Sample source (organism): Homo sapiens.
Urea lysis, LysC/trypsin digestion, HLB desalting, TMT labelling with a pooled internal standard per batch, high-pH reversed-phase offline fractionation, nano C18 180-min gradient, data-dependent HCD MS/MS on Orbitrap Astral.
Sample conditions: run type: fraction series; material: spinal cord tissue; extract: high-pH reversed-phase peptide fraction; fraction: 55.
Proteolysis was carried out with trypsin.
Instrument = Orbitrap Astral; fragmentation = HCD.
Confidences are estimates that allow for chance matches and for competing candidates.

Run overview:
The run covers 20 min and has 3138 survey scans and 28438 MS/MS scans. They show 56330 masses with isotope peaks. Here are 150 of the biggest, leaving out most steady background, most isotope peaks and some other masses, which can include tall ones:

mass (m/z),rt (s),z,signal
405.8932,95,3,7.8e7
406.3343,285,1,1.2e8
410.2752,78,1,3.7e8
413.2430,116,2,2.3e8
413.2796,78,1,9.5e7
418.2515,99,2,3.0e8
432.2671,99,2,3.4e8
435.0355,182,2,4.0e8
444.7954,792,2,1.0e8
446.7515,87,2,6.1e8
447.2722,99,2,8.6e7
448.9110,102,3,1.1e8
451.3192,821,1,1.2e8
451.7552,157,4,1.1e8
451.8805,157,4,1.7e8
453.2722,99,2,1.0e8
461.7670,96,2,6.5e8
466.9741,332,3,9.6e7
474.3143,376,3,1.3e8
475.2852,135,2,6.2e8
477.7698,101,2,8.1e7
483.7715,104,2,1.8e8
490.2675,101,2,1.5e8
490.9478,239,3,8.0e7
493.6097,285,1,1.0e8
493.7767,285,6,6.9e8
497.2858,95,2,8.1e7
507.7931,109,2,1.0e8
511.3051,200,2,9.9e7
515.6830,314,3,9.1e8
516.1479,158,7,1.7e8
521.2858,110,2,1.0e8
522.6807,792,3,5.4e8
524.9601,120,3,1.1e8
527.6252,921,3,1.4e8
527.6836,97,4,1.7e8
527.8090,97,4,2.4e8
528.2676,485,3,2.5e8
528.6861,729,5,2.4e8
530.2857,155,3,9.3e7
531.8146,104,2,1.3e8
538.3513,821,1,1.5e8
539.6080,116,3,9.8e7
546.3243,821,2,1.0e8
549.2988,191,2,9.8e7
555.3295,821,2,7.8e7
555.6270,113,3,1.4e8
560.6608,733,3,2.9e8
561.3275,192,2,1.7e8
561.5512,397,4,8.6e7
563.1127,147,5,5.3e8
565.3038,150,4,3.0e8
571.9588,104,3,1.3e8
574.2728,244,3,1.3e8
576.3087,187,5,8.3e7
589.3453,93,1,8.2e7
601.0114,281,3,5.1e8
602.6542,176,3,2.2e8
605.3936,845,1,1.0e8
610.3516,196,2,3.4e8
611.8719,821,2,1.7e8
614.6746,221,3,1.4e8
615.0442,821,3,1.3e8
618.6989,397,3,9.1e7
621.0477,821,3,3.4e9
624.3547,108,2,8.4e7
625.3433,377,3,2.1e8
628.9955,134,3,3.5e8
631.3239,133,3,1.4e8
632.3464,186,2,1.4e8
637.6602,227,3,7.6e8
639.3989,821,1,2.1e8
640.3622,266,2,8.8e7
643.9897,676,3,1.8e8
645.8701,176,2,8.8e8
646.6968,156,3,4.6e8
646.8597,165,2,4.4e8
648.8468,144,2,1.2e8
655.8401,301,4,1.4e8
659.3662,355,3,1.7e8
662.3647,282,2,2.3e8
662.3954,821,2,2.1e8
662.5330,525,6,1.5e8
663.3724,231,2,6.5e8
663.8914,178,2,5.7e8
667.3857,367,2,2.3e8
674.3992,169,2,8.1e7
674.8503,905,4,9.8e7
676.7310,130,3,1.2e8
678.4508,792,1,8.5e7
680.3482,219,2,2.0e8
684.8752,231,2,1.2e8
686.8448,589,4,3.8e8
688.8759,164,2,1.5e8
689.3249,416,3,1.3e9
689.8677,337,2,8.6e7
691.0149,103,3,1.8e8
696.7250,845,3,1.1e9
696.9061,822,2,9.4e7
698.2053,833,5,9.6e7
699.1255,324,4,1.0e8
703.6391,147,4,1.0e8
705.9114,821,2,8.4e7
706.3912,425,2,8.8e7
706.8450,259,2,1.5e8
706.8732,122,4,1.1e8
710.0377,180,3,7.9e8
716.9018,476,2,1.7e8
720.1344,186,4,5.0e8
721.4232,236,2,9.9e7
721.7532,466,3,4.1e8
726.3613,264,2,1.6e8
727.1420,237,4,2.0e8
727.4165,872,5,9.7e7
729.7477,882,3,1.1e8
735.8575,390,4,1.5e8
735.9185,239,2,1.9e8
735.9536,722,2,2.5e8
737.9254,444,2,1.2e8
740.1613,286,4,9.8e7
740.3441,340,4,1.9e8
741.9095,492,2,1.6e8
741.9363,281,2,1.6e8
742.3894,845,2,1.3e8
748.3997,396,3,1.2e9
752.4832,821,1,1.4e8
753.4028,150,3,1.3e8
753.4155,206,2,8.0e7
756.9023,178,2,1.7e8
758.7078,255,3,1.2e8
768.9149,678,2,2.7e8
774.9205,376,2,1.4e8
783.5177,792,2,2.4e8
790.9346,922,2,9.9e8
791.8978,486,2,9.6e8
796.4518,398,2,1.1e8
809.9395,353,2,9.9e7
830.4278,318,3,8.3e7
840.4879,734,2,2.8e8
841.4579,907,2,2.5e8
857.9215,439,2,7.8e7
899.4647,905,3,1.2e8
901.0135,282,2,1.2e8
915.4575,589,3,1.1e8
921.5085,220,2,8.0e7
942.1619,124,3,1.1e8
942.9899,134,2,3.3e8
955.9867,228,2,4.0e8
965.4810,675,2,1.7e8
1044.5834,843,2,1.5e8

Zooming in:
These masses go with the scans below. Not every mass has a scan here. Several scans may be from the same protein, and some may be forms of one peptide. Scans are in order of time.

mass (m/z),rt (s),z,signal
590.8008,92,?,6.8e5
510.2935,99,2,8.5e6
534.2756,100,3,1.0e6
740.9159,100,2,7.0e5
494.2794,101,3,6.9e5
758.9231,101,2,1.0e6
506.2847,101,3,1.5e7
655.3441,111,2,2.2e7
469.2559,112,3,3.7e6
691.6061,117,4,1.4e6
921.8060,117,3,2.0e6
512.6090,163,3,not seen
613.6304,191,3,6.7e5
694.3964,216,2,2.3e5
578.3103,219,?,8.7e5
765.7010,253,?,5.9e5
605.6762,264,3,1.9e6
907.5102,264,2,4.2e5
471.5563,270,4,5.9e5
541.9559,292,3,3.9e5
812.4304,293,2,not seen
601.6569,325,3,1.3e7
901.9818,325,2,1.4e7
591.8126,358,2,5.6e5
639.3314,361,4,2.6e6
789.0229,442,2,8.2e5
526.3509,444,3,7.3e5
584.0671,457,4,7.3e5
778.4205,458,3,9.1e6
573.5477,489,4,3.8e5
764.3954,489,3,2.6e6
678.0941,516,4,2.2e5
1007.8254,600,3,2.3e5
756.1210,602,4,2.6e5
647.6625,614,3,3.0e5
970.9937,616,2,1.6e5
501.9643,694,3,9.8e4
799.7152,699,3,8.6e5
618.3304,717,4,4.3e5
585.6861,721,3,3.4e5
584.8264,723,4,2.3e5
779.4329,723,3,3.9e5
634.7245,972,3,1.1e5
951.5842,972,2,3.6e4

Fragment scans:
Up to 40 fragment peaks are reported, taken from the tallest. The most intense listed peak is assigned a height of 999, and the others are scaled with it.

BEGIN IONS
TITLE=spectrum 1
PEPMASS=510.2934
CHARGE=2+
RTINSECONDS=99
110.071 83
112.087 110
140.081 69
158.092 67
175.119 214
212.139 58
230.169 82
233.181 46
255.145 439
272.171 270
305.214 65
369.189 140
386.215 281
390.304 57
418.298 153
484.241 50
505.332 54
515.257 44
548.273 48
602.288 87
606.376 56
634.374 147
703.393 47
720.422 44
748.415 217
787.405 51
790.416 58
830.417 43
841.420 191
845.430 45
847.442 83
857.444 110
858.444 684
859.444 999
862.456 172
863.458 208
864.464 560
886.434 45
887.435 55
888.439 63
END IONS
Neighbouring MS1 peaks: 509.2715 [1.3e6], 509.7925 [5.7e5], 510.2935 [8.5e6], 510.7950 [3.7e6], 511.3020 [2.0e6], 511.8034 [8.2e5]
Fragment annotation:
ion	m/z
y1	175.119
y2	272.171
y5	515.257
y6	602.288
b1	418.298
b2	505.332
b5	748.415
y1-NH3	158.092
y2-NH3	255.145
a1	390.304
a5	720.422
imm(R-NH3)	112.087
whole tag	305.214
Assignment: [+304.2071]-LSGEGPR
Confidence in the match: 25%
Not ruled out: [+304.2071]-LSEGGPR, probability 20%; another sequence or form, probability 55%
These differ by one swap of neighbours.

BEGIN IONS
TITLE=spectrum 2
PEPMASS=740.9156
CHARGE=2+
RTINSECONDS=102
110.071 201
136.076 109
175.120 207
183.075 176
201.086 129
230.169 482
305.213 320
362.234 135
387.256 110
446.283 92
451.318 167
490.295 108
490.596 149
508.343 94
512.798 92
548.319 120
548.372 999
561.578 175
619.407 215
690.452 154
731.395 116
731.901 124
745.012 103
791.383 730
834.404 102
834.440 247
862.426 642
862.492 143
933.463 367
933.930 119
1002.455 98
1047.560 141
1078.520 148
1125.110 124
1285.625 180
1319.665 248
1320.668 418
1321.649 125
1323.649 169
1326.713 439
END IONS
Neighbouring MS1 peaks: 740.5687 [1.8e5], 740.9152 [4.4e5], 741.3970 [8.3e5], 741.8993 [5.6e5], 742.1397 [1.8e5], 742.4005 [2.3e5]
Fragment annotation:
ion	m/z
y1	451.318
y2	548.372
y3	619.407
y4	690.452
y6	862.492
b1	362.234
b2	490.295
b5	791.383
b6	862.426
b7	933.463
prec-H2O^2	731.901
whole tag	305.213
Assignment: [+304.2071]-GQEGDAAPK[+304.2071]
Confidence in the match: 99%

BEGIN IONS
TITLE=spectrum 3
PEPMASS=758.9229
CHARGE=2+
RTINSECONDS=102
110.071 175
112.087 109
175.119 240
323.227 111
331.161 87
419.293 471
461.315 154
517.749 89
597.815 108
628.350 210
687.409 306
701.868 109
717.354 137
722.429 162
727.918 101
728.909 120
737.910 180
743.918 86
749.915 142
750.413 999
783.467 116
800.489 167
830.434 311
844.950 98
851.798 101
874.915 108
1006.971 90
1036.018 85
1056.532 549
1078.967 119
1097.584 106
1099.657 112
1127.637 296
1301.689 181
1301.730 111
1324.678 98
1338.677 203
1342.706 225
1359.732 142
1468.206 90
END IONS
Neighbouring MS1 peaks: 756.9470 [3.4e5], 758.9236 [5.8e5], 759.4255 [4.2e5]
Fragment annotation:
ion	m/z
y1	175.119
y6	717.354
y7	830.434
y9	1056.532
b1	461.315
b3	687.409
b4	800.489
b7	1127.637
b8^2	628.350
b4-NH3	783.467
prec-H2O^2	749.915
prec-NH3^2	750.413
imm(R-NH3)	112.087
Assignment: [+304.2071]-RPEIPTEQSR
Confidence in the match: 99%

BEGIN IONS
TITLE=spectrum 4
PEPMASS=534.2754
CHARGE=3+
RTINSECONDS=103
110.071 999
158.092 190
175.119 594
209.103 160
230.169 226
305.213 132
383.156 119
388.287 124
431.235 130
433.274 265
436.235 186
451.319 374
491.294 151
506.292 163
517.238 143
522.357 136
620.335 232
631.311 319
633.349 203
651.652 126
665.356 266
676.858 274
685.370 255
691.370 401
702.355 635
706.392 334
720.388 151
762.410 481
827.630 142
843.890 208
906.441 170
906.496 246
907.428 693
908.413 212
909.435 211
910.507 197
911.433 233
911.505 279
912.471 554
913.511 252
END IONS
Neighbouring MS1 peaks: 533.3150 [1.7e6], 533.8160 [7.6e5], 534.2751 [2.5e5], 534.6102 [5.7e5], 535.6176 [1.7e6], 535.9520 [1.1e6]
Fragment annotation:
ion	m/z
y1	175.119
y3	431.235
y5	631.311
y6	702.355
b1	491.294
b2	620.335
b3	691.370
b4	762.410
y1-NH3	158.092
imm(H)	110.071
whole tag	305.213
Assignment: [+304.2071]-WEAAHAAEQQR
Confidence in the match: 99%

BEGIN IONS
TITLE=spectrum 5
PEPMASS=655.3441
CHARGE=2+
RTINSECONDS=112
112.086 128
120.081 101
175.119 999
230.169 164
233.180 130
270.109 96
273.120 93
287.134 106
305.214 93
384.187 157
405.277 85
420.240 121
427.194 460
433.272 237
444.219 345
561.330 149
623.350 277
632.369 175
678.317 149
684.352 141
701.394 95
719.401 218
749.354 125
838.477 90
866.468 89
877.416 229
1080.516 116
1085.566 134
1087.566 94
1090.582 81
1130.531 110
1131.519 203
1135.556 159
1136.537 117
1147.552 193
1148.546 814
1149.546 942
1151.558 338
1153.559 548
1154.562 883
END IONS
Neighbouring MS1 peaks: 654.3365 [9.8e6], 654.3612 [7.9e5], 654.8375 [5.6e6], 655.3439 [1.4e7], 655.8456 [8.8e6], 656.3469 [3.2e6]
Fragment annotation:
ion	m/z
y1	175.119
y4	444.219
y6	678.317
y7	749.354
y8	877.416
b1	433.272
b2	561.330
b3	632.369
b4	719.401
b5	866.468
y2-NH3	273.120
y4-NH3	427.194
b4-H2O	701.394
a1	405.277
a5	838.477
int PGD	270.109
int QAS	287.134
imm(R-NH3)	112.086
imm(F)	120.081
whole tag	305.214
Assignment: [+304.2071]-QQASFPGDR
Confidence in the match: 99%

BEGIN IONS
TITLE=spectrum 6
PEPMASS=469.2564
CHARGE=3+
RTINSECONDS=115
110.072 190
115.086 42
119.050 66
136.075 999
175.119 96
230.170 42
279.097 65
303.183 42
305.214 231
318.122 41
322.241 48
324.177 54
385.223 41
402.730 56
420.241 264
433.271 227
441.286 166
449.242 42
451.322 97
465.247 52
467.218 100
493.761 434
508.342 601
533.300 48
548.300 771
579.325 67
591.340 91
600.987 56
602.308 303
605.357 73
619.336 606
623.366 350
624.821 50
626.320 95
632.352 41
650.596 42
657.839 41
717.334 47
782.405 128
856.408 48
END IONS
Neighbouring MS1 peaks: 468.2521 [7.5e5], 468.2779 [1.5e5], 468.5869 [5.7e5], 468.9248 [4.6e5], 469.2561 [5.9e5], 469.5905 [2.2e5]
Fragment annotation:
ion	m/z
y1	451.322
y2	508.342
y3	623.366
b1	433.271
b2	548.300
b3	619.336
b4	782.405
y3-H2O	605.357
y3-H2O^2	303.183
b3-NH3	602.308
a3	591.340
int YD	279.097
imm(Y)	136.075
whole tag	305.214
Assignment: [+304.2071]-QDAYDGK[+304.2071] picked at isotope +1
Confidence in the match: 90%

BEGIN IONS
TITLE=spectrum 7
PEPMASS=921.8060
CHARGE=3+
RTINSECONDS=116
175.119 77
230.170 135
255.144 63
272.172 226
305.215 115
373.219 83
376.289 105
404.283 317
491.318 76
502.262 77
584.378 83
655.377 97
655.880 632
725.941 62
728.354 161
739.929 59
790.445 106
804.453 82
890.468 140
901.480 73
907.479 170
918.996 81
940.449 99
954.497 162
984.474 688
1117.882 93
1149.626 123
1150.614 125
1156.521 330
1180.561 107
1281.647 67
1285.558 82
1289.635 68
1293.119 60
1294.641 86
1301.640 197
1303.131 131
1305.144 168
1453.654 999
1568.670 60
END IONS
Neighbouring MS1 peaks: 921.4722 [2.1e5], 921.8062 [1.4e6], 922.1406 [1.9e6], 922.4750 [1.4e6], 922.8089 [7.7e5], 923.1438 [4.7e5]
Fragment annotation:
ion	m/z
y1	175.119
y2	272.172
y3	373.219
y4	502.262
y6	728.354
y9	984.474
y11	1156.521
y12	1285.558
y14	1453.654
y15	1568.670
y20^2	1180.561
b1	404.283
b2	491.318
b7^2	655.880
b9^2	739.929
b10^2	804.453
b12^2	890.468
b13^2	918.996
b14^2	954.497
y2-NH3	255.144
a1	376.289
whole tag	305.215
Assignment: [+304.2071]-VSQGSK[+304.2071]DPAEGDGAQPEETPR
Confidence in the match: 99%

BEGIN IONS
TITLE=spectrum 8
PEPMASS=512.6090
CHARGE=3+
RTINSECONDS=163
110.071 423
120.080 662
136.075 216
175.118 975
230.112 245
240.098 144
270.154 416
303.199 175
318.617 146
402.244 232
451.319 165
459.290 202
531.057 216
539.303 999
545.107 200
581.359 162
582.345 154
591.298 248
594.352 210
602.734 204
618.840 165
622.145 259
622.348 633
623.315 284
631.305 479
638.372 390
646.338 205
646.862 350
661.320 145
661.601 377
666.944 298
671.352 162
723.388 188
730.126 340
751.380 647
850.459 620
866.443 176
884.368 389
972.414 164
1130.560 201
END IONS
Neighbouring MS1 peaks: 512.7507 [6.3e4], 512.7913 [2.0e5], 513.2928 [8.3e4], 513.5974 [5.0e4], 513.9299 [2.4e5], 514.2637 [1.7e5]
Fragment annotation:
ion	m/z
y1	175.118
y3	402.244
y4	539.303
y4^2	270.154
y5	638.372
y9	1130.560
b4	751.380
imm(H)	110.071
imm(F)	120.080
Assignment: [+304.2071]-TSEEFVHINR
Confidence in the match: 99%

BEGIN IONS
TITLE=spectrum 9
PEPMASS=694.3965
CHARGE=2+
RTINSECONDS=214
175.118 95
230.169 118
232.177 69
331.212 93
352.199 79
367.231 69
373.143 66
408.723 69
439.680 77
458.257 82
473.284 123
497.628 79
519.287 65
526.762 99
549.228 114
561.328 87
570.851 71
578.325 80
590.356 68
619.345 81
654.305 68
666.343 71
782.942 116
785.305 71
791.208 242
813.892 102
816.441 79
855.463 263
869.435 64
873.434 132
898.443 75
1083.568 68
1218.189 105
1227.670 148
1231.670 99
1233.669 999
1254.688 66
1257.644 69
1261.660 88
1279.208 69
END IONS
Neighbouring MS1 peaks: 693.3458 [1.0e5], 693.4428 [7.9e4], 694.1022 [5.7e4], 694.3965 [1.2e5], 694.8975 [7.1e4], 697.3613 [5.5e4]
Fragment annotation:
ion	m/z
y1	175.118
y3	331.212
y5	473.284
y9	855.463
b3	590.356
b5	816.441
Assignment: [+304.2071]-VEGPEVAAGVR
Confidence in the match: 99%

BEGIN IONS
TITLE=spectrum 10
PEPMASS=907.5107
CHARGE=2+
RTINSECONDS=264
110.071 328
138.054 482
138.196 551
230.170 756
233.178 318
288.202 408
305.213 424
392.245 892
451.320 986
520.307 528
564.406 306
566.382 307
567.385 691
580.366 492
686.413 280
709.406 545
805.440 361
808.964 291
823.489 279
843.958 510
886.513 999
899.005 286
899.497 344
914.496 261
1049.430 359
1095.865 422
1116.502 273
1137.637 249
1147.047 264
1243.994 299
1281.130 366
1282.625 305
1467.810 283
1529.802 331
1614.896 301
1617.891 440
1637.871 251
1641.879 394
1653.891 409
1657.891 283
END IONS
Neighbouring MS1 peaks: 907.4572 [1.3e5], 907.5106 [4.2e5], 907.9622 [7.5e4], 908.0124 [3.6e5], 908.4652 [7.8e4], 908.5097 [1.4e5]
Fragment annotation:
ion	m/z
y1	451.320
y2	564.406
b1	392.245
b2	520.307
prec-NH3^2	899.005
whole tag	305.213
Assignment: [+304.2071]-SQIGNTESELK[+304.2071]
Confidence in the match: 90%

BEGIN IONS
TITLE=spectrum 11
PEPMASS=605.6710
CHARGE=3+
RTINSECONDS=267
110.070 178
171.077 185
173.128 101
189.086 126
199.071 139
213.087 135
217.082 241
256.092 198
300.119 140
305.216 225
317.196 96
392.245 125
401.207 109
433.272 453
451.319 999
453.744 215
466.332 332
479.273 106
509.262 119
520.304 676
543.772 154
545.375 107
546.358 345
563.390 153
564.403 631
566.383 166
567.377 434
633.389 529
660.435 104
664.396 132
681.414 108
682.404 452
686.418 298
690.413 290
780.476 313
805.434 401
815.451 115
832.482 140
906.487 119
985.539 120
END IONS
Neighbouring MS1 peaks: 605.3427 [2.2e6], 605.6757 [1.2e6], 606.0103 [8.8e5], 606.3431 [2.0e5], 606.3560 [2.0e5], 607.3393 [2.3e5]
Against scan 10, the neutral mass is about 0.98 Da heavier. Shared peaks include scan 10's b1, b2, y1 and y2.
Fragment annotation:
ion	m/z
y1	451.319
y2	564.403
y4	780.476
b1	392.245
b2	520.304
b3	633.389
b4	690.413
b5	805.434
b6	906.487
int N[+0.9840]T-CO	189.086
int N[+0.9840]T-H2O	199.071
int N[+0.9840]T	217.082
whole tag	305.216
Assignment: [+304.2071]-SQIGN[+0.9840]TESELK[+304.2071]
Confidence in the match: 99%

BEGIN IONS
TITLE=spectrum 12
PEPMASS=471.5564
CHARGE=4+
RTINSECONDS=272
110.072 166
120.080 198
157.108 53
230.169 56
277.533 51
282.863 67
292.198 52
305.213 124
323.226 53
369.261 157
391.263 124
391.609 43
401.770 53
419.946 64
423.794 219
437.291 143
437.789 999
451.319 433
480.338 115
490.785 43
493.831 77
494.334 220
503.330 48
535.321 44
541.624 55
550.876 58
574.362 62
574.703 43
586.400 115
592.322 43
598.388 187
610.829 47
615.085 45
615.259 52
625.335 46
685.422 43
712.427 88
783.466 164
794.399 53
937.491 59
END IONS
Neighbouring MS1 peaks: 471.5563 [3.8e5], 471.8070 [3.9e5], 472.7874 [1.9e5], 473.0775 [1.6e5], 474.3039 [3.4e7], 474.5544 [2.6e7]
Fragment annotation:
ion	m/z
y1	451.319
y2	598.388
y3	712.427
y4	783.466
b1^2	369.261
b2^2	437.789
b2^3	292.198
b3^2	494.334
b4^2	550.876
b5^2	586.400
b5^3	391.263
imm(H)	110.072
imm(F)	120.080
whole tag	305.213
Assignment: [+304.2071]-K[+304.2071]HILANFK[+304.2071]
Confidence in the match: 99%

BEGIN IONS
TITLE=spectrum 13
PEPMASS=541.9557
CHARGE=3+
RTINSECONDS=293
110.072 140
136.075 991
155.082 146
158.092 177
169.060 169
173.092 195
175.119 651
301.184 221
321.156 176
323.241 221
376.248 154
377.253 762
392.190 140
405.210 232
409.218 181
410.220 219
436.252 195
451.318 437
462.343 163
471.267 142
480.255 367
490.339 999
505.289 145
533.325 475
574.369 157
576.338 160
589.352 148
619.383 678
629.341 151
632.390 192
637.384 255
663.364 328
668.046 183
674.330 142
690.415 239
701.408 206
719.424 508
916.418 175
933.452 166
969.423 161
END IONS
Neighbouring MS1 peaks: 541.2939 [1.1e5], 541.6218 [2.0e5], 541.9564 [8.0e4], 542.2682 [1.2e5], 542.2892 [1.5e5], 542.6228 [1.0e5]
Fragment annotation:
ion	m/z
y1	175.119
y3	405.210
b2	533.325
b3	632.390
b4	719.424
y1-NH3	158.092
b4-H2O	701.408
Assignment: [+304.2071]-LDVSNVATDTER
Confidence in the match: 90%

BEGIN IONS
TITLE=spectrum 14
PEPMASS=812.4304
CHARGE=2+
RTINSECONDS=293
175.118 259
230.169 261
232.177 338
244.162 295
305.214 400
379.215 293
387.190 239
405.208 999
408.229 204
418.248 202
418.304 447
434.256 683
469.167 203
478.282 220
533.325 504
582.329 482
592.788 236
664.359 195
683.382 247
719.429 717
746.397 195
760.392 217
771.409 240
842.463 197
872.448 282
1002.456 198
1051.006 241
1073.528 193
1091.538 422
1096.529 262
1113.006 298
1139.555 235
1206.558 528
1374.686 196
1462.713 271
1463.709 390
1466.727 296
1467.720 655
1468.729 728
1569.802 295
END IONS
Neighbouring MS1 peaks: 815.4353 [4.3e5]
The same neutral mass as scan 13, at another charge and at about the same time. The peaks in common include that scan's b2, b4, y1 and y3.
Fragment annotation:
ion	m/z
y1	175.118
y3	405.208
y10	1091.538
y11	1206.558
b1	418.304
b2	533.325
b4	719.429
y7-H2O^2	387.190
y10-H2O	1073.528
whole tag	305.214
Assignment: [+304.2071]-LDVSNVATDTER
Confidence in the match: 90%

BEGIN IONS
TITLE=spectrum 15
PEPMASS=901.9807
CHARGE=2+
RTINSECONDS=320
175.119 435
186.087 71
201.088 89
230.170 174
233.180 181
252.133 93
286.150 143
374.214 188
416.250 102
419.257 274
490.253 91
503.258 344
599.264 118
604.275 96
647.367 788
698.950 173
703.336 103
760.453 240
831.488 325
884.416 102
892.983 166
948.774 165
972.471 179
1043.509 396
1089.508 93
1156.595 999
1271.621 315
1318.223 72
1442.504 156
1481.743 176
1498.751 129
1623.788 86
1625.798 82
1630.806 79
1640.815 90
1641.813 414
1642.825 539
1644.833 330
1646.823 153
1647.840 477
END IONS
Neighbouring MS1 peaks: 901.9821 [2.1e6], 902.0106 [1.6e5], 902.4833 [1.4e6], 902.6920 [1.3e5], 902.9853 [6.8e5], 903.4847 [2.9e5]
Fragment annotation:
ion	m/z
y1	175.119
y3	374.214
y4	503.258
y6	703.336
y9	972.471
y10	1043.509
y11	1156.595
y12	1271.621
b1	419.257
b3	647.367
b4	760.453
b5	831.488
y2-NH3	286.150
y8-NH3	884.416
prec-H2O^2	892.983
int AE	201.088
int PTAEEA	599.264
Assignment: [+304.2071]-NLDLAAPTAEEAQR
Confidence in the match: 99%

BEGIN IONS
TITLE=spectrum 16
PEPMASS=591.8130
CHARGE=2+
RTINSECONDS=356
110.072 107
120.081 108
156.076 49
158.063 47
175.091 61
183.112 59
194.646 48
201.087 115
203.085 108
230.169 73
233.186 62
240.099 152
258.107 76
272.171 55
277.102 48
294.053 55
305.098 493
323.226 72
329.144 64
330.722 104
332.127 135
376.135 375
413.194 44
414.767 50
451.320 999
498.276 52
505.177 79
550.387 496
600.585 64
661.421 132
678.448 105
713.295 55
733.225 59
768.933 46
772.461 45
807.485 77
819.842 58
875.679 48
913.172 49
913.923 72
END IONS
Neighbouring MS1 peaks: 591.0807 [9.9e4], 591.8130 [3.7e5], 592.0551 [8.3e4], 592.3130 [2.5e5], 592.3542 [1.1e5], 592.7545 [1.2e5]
Fragment annotation:
ion	m/z
y1	451.320
y2	550.387
y3	678.448
y4	807.485
b2	305.098
b3	376.135
b4	505.177
y3-NH3	661.421
a2	277.102
int MA-CO	175.091
int AE	201.087
int MA	203.085
int EQ-H2O	240.099
int EQ	258.107
int AEQ	329.144
int MAE	332.127
Assignment: [+42.0106]-MMAEQVK[+304.2071]
Confidence in the match: 99%

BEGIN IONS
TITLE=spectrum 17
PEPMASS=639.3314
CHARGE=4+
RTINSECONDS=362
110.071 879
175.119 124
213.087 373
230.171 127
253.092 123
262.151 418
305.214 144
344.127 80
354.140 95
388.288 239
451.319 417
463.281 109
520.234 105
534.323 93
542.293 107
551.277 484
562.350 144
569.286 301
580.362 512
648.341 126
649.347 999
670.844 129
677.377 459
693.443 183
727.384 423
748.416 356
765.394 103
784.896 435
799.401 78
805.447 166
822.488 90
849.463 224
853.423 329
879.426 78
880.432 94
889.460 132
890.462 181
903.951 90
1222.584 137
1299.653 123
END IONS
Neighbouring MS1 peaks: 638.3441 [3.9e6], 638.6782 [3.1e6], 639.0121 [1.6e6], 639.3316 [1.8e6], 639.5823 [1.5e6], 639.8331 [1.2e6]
Fragment annotation:
ion	m/z
y1	175.119
y2	262.151
y4	520.234
y6^2	542.293
y8^2	670.844
y9^2	727.384
y10^2	784.896
y11^2	853.423
y11^3	569.286
y12^2	903.951
b2	463.281
b3	534.323
b4	649.347
b5	748.416
b6	849.463
b8^2	551.277
int HD	253.092
int THD	354.140
int K[+304.2071]E	562.350
imm(H)	110.071
whole tag	305.214
Assignment: [+304.2071]-GTADVTHDLQEMK[+304.2071]EESR
Confidence in the match: 99%

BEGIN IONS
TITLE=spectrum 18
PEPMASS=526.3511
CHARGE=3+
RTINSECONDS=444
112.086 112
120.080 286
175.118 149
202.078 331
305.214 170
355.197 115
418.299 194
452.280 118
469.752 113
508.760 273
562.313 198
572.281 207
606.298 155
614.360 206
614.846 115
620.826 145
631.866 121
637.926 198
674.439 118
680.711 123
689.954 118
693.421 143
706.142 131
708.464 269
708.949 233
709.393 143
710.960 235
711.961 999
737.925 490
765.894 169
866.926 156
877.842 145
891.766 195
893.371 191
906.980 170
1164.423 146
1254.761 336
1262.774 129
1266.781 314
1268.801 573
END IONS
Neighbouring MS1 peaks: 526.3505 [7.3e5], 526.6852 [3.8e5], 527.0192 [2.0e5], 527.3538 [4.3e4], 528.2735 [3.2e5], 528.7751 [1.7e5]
Fragment annotation:
ion	m/z
y1	175.118
y6	614.360
b1	418.299
b6^2	637.926
imm(R-NH3)	112.086
whole tag	305.214
Assignment: [+304.2071]-LK[+304.2071]LPTLGAR
Confidence in the match: 90%

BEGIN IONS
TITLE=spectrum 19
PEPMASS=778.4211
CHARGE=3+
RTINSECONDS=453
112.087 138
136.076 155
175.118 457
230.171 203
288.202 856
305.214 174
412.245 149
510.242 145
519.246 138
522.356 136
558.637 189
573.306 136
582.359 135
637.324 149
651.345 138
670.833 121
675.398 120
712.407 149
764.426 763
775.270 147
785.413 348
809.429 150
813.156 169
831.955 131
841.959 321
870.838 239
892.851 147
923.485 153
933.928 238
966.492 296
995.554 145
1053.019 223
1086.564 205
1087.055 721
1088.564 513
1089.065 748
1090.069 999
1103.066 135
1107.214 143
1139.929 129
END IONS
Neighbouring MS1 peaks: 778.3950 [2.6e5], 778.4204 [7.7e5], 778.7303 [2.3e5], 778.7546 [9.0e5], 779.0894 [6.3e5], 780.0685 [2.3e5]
Fragment annotation:
ion	m/z
y1	175.118
y2	288.202
y5	651.345
y6	764.426
y8	966.492
b9^2	785.413
b10^2	841.959
b11^2	923.485
imm(R-NH3)	112.087
imm(Y)	136.076
whole tag	305.214
Assignment: [+304.2071]-GK[+304.2071]EESLDSDLYAELR
Confidence in the match: 90%

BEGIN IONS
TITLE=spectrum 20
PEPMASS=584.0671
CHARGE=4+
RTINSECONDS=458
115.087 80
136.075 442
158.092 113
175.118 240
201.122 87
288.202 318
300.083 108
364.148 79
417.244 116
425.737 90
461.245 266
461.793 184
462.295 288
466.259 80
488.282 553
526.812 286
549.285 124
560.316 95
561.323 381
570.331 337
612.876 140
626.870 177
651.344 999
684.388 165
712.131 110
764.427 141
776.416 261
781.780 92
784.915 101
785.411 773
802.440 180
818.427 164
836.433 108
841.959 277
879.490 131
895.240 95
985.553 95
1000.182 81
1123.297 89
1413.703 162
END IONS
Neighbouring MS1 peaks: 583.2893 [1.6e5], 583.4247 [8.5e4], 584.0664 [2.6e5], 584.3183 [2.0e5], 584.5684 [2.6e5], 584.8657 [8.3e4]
The same neutral mass as scan 19, at another charge and at about the same time. Recurring here: scan 19's b9^2, b10^2, y1, y2, y5 and y6.
Fragment annotation:
ion	m/z
y1	175.118
y2	288.202
y3	417.244
y4	488.282
y5	651.344
y6	764.427
b3^2	462.295
b4^2	526.812
b5^2	570.331
b6^2	626.870
b7^2	684.388
b9^2	785.411
b10^2	841.959
y1-NH3	158.092
b5-H2O^2	561.323
b9-H2O^2	776.416
int SL	201.122
int YAE	364.148
imm(Y)	136.075
Assignment: [+304.2071]-GK[+304.2071]EESLDSDLYAELR
Confidence in the match: 99%

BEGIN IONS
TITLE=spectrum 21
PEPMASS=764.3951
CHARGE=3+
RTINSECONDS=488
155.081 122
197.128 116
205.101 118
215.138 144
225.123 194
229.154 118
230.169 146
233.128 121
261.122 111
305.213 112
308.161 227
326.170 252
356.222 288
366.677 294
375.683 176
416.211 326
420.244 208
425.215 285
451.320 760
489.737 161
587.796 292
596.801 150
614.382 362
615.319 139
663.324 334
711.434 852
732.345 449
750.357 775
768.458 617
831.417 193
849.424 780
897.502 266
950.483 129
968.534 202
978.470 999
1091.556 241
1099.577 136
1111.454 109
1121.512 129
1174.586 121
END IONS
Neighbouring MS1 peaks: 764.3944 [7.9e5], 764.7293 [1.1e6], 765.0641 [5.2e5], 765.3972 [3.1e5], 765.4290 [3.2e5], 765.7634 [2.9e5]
Fragment annotation:
ion	m/z
y1	451.320
y2	614.382
y3	711.434
y3^2	356.222
y4	768.458
y5	897.502
y6	968.534
y7	1099.577
b1	420.244
b3	663.324
b4	750.357
b5	849.424
b6	978.470
b7	1091.556
b4-H2O	732.345
b5-H2O	831.417
b8-H2O	1174.586
int GP	155.081
int LT-H2O	197.128
int LT	215.138
int PY-CO	233.128
int PY	261.122
whole tag	305.213
Assignment: [+304.2071]-DENSVELTMAEGPYK[+304.2071]
Confidence in the match: 99%

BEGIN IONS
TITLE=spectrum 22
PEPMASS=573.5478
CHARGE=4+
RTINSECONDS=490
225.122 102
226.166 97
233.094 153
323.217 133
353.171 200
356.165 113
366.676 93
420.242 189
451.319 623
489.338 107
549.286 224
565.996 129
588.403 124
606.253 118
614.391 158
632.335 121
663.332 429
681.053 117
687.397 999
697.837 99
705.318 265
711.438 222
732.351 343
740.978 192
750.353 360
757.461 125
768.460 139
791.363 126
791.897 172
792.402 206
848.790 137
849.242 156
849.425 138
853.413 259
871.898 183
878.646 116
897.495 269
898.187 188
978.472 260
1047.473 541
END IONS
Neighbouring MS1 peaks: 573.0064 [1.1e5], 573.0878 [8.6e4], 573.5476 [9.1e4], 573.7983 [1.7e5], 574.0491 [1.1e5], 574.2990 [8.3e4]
Same neutral mass as scan 21, at another charge and at about the same time. Shared peaks include scan 21's b4, b5, b6, y1, y2, y3, y4 and y5.
Fragment annotation:
ion	m/z
y1	451.319
y1^2	226.166
y2	614.391
y3	711.438
y4	768.460
y5	897.495
b1	420.242
b2	549.286
b3	663.332
b4	750.353
b5	849.425
b6	978.472
b4-H2O	732.351
Assignment: [+304.2071]-DENSVELTMAEGPYK[+304.2071]
Confidence in the match: 99%

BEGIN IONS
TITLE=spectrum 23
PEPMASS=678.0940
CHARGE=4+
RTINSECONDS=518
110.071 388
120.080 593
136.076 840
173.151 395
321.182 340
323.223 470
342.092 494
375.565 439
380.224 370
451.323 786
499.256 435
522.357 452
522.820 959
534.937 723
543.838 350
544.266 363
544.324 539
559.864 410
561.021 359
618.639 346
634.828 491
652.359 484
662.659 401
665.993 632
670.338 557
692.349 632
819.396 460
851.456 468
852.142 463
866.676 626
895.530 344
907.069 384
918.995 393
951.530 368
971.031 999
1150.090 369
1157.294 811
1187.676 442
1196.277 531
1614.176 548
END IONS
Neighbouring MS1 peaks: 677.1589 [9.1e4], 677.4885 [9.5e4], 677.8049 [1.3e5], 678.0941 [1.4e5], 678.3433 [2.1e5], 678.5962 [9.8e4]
Fragment annotation:
ion	m/z
y1	451.323
y2	522.357
b4	692.349
imm(Y)	136.076
Assignment: [+304.2071]-DQGSYTC[+57.0215]VASTELDQDLAK[+304.2071]
Confidence in the match: 60%
Not ruled out: another sequence or form, probability 40%

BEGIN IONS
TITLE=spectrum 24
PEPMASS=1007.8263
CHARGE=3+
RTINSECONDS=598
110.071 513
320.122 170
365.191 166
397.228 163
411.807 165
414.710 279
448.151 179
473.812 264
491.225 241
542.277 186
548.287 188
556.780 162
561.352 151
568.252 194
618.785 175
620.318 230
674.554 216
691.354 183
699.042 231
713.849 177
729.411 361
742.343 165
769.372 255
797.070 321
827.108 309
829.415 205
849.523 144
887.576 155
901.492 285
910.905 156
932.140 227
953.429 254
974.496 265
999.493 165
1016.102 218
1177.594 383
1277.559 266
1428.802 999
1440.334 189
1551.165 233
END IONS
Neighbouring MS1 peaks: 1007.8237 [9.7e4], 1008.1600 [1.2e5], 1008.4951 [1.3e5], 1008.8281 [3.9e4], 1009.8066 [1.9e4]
Fragment annotation:
ion	m/z
y3	729.411
y5	901.492
b3	620.318
b4	691.354
b5^2	414.710
b10^2	713.849
imm(H)	110.071
Assignment: [+304.2071]-DAEAHPWLSDYDDLTSATYDK[+304.2071]
Confidence in the match: 90%

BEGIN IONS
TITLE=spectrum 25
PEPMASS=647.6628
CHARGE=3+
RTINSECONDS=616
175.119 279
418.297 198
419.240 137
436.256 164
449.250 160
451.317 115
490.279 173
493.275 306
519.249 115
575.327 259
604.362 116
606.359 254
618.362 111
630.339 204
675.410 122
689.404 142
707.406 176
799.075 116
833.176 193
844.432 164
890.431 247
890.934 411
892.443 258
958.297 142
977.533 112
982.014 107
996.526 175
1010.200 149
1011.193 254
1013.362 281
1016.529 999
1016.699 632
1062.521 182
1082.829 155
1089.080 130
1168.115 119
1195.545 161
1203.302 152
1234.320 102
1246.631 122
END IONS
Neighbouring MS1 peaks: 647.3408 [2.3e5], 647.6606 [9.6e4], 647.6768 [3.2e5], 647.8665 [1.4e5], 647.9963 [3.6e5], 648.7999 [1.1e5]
Fragment annotation:
ion	m/z
y1	175.119
y3	419.240
y4	490.279
b1	436.256
b2	493.275
b3	606.359
b4	707.406
b8	1195.545
Assignment: [+304.2071]-MGLTEDEDVRAMLR picked at isotope +1
Confidence in the match: 90%

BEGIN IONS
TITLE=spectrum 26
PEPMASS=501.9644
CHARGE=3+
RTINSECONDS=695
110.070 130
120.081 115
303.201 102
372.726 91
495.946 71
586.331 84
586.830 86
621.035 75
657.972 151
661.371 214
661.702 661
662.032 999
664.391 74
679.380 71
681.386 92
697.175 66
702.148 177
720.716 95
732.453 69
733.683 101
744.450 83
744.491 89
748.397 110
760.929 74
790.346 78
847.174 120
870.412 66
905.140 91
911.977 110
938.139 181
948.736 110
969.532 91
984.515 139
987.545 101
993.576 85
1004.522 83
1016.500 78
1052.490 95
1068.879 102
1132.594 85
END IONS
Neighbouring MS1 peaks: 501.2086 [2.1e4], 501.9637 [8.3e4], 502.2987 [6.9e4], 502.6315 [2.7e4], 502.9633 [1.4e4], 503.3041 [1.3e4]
Fragment annotation:
ion	m/z
b4	744.491
imm(H)	110.070
imm(F)	120.081
Assignment: [+304.2071]-VQVLFHIMGR
Confidence in the match: 60%
Not ruled out: [+304.2071]-PSSSLAVAAQLR, probability 15%; another sequence or form, probability 25%
More than one peptide fits the precursor and some of the fragments.

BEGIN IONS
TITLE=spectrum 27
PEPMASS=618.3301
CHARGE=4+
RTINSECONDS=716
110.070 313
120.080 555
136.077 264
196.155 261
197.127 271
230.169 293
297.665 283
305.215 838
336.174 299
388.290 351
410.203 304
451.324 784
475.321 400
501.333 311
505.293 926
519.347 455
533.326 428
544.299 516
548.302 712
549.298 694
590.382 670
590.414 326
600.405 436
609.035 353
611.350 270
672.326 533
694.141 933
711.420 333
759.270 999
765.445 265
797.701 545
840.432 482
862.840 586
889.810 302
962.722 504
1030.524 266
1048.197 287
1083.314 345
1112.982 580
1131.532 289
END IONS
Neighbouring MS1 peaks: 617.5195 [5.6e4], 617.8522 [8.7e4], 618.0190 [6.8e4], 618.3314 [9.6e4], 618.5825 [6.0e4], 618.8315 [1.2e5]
Fragment annotation:
ion	m/z
y1	451.324
y2	611.350
b2	548.302
y2-NH3^2	297.665
whole tag	305.215
Assignment: [+304.2071]-ENLEETLQLEIENC[+57.0215]K[+304.2071]
Confidence in the match: 60%
Not ruled out: another sequence or form, probability 40%

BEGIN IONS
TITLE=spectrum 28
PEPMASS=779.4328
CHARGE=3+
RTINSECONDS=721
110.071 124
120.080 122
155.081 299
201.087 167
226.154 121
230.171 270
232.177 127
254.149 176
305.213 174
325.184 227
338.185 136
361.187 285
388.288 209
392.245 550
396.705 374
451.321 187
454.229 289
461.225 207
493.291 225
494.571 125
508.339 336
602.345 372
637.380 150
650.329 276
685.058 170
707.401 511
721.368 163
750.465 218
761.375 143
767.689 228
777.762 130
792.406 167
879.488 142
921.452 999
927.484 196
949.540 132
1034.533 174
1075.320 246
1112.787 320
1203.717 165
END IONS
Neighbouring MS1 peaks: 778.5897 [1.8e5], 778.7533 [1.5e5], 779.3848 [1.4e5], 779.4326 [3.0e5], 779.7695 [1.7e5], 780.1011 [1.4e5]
Fragment annotation:
ion	m/z
y1	451.321
y2	508.339
y3	637.380
y4	750.465
y9^2	602.345
b3	650.329
b4	721.368
b5	792.406
b6	921.452
b7	1034.533
a1	392.245
a2	493.291
int VPG	254.149
int PGVA	325.184
int PGVAE	454.229
whole tag	305.213
Assignment: [+304.2071]-DTEAAELVPGVAELEGK[+304.2071]
Confidence in the match: 99%

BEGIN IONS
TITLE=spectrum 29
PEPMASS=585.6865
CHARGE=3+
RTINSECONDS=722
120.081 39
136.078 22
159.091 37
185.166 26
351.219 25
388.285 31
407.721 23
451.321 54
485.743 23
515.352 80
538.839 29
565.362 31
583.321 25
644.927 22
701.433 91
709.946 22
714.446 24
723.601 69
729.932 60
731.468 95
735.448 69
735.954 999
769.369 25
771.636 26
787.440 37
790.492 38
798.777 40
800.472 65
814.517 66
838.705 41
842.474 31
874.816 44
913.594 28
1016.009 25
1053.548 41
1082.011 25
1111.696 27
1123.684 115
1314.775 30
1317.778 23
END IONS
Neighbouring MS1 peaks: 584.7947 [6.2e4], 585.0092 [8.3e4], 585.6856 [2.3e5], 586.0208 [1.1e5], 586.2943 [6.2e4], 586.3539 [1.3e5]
Fragment annotation:
ion	m/z
y1	451.321
y2	565.362
y4	842.474
b2	515.352
b3	701.433
b4	814.517
b5	913.594
imm(Y)	136.078
imm(W)	159.091
Assignment: [+304.2071]-PLWLVYNNK[+304.2071]
Confidence in the match: 99%

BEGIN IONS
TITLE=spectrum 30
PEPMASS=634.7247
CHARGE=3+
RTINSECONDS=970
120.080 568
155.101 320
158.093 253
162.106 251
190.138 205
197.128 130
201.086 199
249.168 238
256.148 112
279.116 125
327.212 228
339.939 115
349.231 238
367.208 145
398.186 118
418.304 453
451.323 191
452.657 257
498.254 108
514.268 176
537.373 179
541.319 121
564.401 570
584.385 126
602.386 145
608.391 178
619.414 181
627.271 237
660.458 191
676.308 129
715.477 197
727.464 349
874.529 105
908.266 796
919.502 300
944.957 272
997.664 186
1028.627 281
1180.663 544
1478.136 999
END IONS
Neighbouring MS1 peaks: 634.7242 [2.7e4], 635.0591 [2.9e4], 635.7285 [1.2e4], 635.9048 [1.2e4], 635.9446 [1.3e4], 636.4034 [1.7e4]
Fragment annotation:
ion	m/z
y1	451.323
y2	564.401
y3	727.464
y4	874.529
b1	418.304
b3	602.386
b4	715.477
b7	1028.627
int PSLAE	498.254
imm(F)	120.080
Assignment: [+304.2071]-IPSLAELFYLK[+304.2071]
Confidence in the match: 99%

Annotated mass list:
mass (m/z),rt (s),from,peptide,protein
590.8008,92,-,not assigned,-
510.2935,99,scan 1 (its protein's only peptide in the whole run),[+304.2071]-LSGEGPR (only a guess),"CIART, if the peptide is right (rests on one peptide)"
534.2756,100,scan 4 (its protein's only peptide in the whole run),[+304.2071]-WEAAHAAEQQR,HLA-A (rests on one peptide)
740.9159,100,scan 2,[+304.2071]-GQEGDAAPK[+304.2071],PRX
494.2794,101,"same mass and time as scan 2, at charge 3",[+304.2071]-GQEGDAAPK[+304.2071],PRX
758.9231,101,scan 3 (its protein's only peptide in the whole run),[+304.2071]-RPEIPTEQSR,EMC1 (rests on one peptide)
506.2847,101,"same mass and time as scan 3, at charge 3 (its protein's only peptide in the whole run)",[+304.2071]-RPEIPTEQSR,EMC1 (rests on one peptide)
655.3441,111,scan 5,[+304.2071]-QQASFPGDR,NFASC
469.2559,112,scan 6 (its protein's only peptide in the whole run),[+304.2071]-QDAYDGK[+304.2071] picked at isotope +1,HLA-A (or a close relative) (rests on one peptide)
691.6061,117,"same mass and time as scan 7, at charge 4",[+304.2071]-VSQGSK[+304.2071]DPAEGDGAQPEETPR,GANAB
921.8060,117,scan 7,[+304.2071]-VSQGSK[+304.2071]DPAEGDGAQPEETPR,GANAB
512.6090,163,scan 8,[+304.2071]-TSEEFVHINR,LRBA (or a close relative)
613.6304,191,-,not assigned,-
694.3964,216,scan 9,[+304.2071]-VEGPEVAAGVR,PRX
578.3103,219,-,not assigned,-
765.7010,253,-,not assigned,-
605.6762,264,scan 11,[+304.2071]-SQIGN[+0.9840]TESELK[+304.2071],GDAP1
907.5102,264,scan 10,[+304.2071]-SQIGNTESELK[+304.2071],GDAP1
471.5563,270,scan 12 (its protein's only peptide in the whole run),[+304.2071]-K[+304.2071]HILANFK[+304.2071],TPT1 (or a close relative) (rests on one peptide)
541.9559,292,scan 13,[+304.2071]-LDVSNVATDTER,LRBA (or a close relative)
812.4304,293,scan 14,[+304.2071]-LDVSNVATDTER,LRBA (or a close relative)
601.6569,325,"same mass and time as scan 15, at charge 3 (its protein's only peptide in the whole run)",[+304.2071]-NLDLAAPTAEEAQR,PLCD3 (rests on one peptide)
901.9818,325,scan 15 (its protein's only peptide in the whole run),[+304.2071]-NLDLAAPTAEEAQR,PLCD3 (rests on one peptide)
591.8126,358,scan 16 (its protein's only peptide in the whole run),[+42.0106]-MMAEQVK[+304.2071],SLAIN1 (rests on one peptide)
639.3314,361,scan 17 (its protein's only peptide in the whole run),[+304.2071]-GTADVTHDLQEMK[+304.2071]EESR,SLC2A1 (rests on one peptide)
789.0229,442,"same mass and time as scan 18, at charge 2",[+304.2071]-LK[+304.2071]LPTLGAR,PRX
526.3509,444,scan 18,[+304.2071]-LK[+304.2071]LPTLGAR,PRX
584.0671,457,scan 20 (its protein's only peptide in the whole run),[+304.2071]-GK[+304.2071]EESLDSDLYAELR,PPBP (rests on one peptide)
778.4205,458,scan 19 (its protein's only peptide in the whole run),[+304.2071]-GK[+304.2071]EESLDSDLYAELR,PPBP (rests on one peptide)
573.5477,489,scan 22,[+304.2071]-DENSVELTMAEGPYK[+304.2071],GANAB
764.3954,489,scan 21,[+304.2071]-DENSVELTMAEGPYK[+304.2071],GANAB
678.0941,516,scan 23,[+304.2071]-DQGSYTC[+57.0215]VASTELDQDLAK[+304.2071] (uncertain),"NFASC, if the peptide is right"
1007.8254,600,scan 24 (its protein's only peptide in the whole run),[+304.2071]-DAEAHPWLSDYDDLTSATYDK[+304.2071],PEX5 (rests on one peptide)
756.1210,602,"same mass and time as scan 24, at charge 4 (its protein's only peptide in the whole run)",[+304.2071]-DAEAHPWLSDYDDLTSATYDK[+304.2071],PEX5 (rests on one peptide)
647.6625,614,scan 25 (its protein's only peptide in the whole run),[+304.2071]-MGLTEDEDVRAMLR picked at isotope +1,PLCD3 (rests on one peptide)
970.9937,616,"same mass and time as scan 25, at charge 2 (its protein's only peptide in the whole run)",[+304.2071]-MGLTEDEDVRAMLR picked at isotope +1,PLCD3 (rests on one peptide)
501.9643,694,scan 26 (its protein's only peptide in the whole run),[+304.2071]-VQVLFHIMGR (uncertain),"TMEM132C (or a close relative), if the peptide is right (rests on one peptide)"
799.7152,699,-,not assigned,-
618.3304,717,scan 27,[+304.2071]-ENLEETLQLEIENC[+57.0215]K[+304.2071] (uncertain),"RABEP1, if the peptide is right"
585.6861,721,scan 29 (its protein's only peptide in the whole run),[+304.2071]-PLWLVYNNK[+304.2071],PIK3CB (rests on one peptide)
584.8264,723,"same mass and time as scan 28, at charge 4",[+304.2071]-DTEAAELVPGVAELEGK[+304.2071],PRX
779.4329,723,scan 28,[+304.2071]-DTEAAELVPGVAELEGK[+304.2071],PRX
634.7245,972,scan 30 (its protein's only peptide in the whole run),[+304.2071]-IPSLAELFYLK[+304.2071],CFAP410 (rests on one peptide)
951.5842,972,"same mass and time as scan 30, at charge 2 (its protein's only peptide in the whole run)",[+304.2071]-IPSLAELFYLK[+304.2071],CFAP410 (rests on one peptide)

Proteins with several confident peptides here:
- Scans 2, 9, 18 and 28: 4 peptides of Periaxin (PRX, Q9BXM0). These scans cover residues 882-892, 1032-1048, 1245-1253 and 1392-1400 of its 1461 residues.
- Scans 4 and 6: 2 peptides of Isoform 2 of HLA class I histocompatibility antigen, A alpha chain (HLA-A, P04439-2). These scans cover residues 139-145 and 171-181 of its 371 residues. 1 of the peptides could also come from a close relative.
- Scans 7, 21 and 22: 2 peptides of Neutral alpha-glucosidase AB (GANAB, Q14697). These scans cover residues 134-148 and 186-206 of its 944 residues.
- Scans 8, 13 and 14: 2 peptides of Isoform 2 of Lipopolysaccharide-responsive and beige-like anchor protein (LRBA, P50851-2). These scans cover residues 1244-1255 and 2388-2397 of its 2851 residues. Each could also come from a close relative.
- Scans 15 and 25: 2 peptides of 1-phosphatidylinositol 4,5-bisphosphate phosphodiesterase delta-3 (PLCD3, Q8N3E9). These scans cover residues 54-67 and 149-162 of its 789 residues.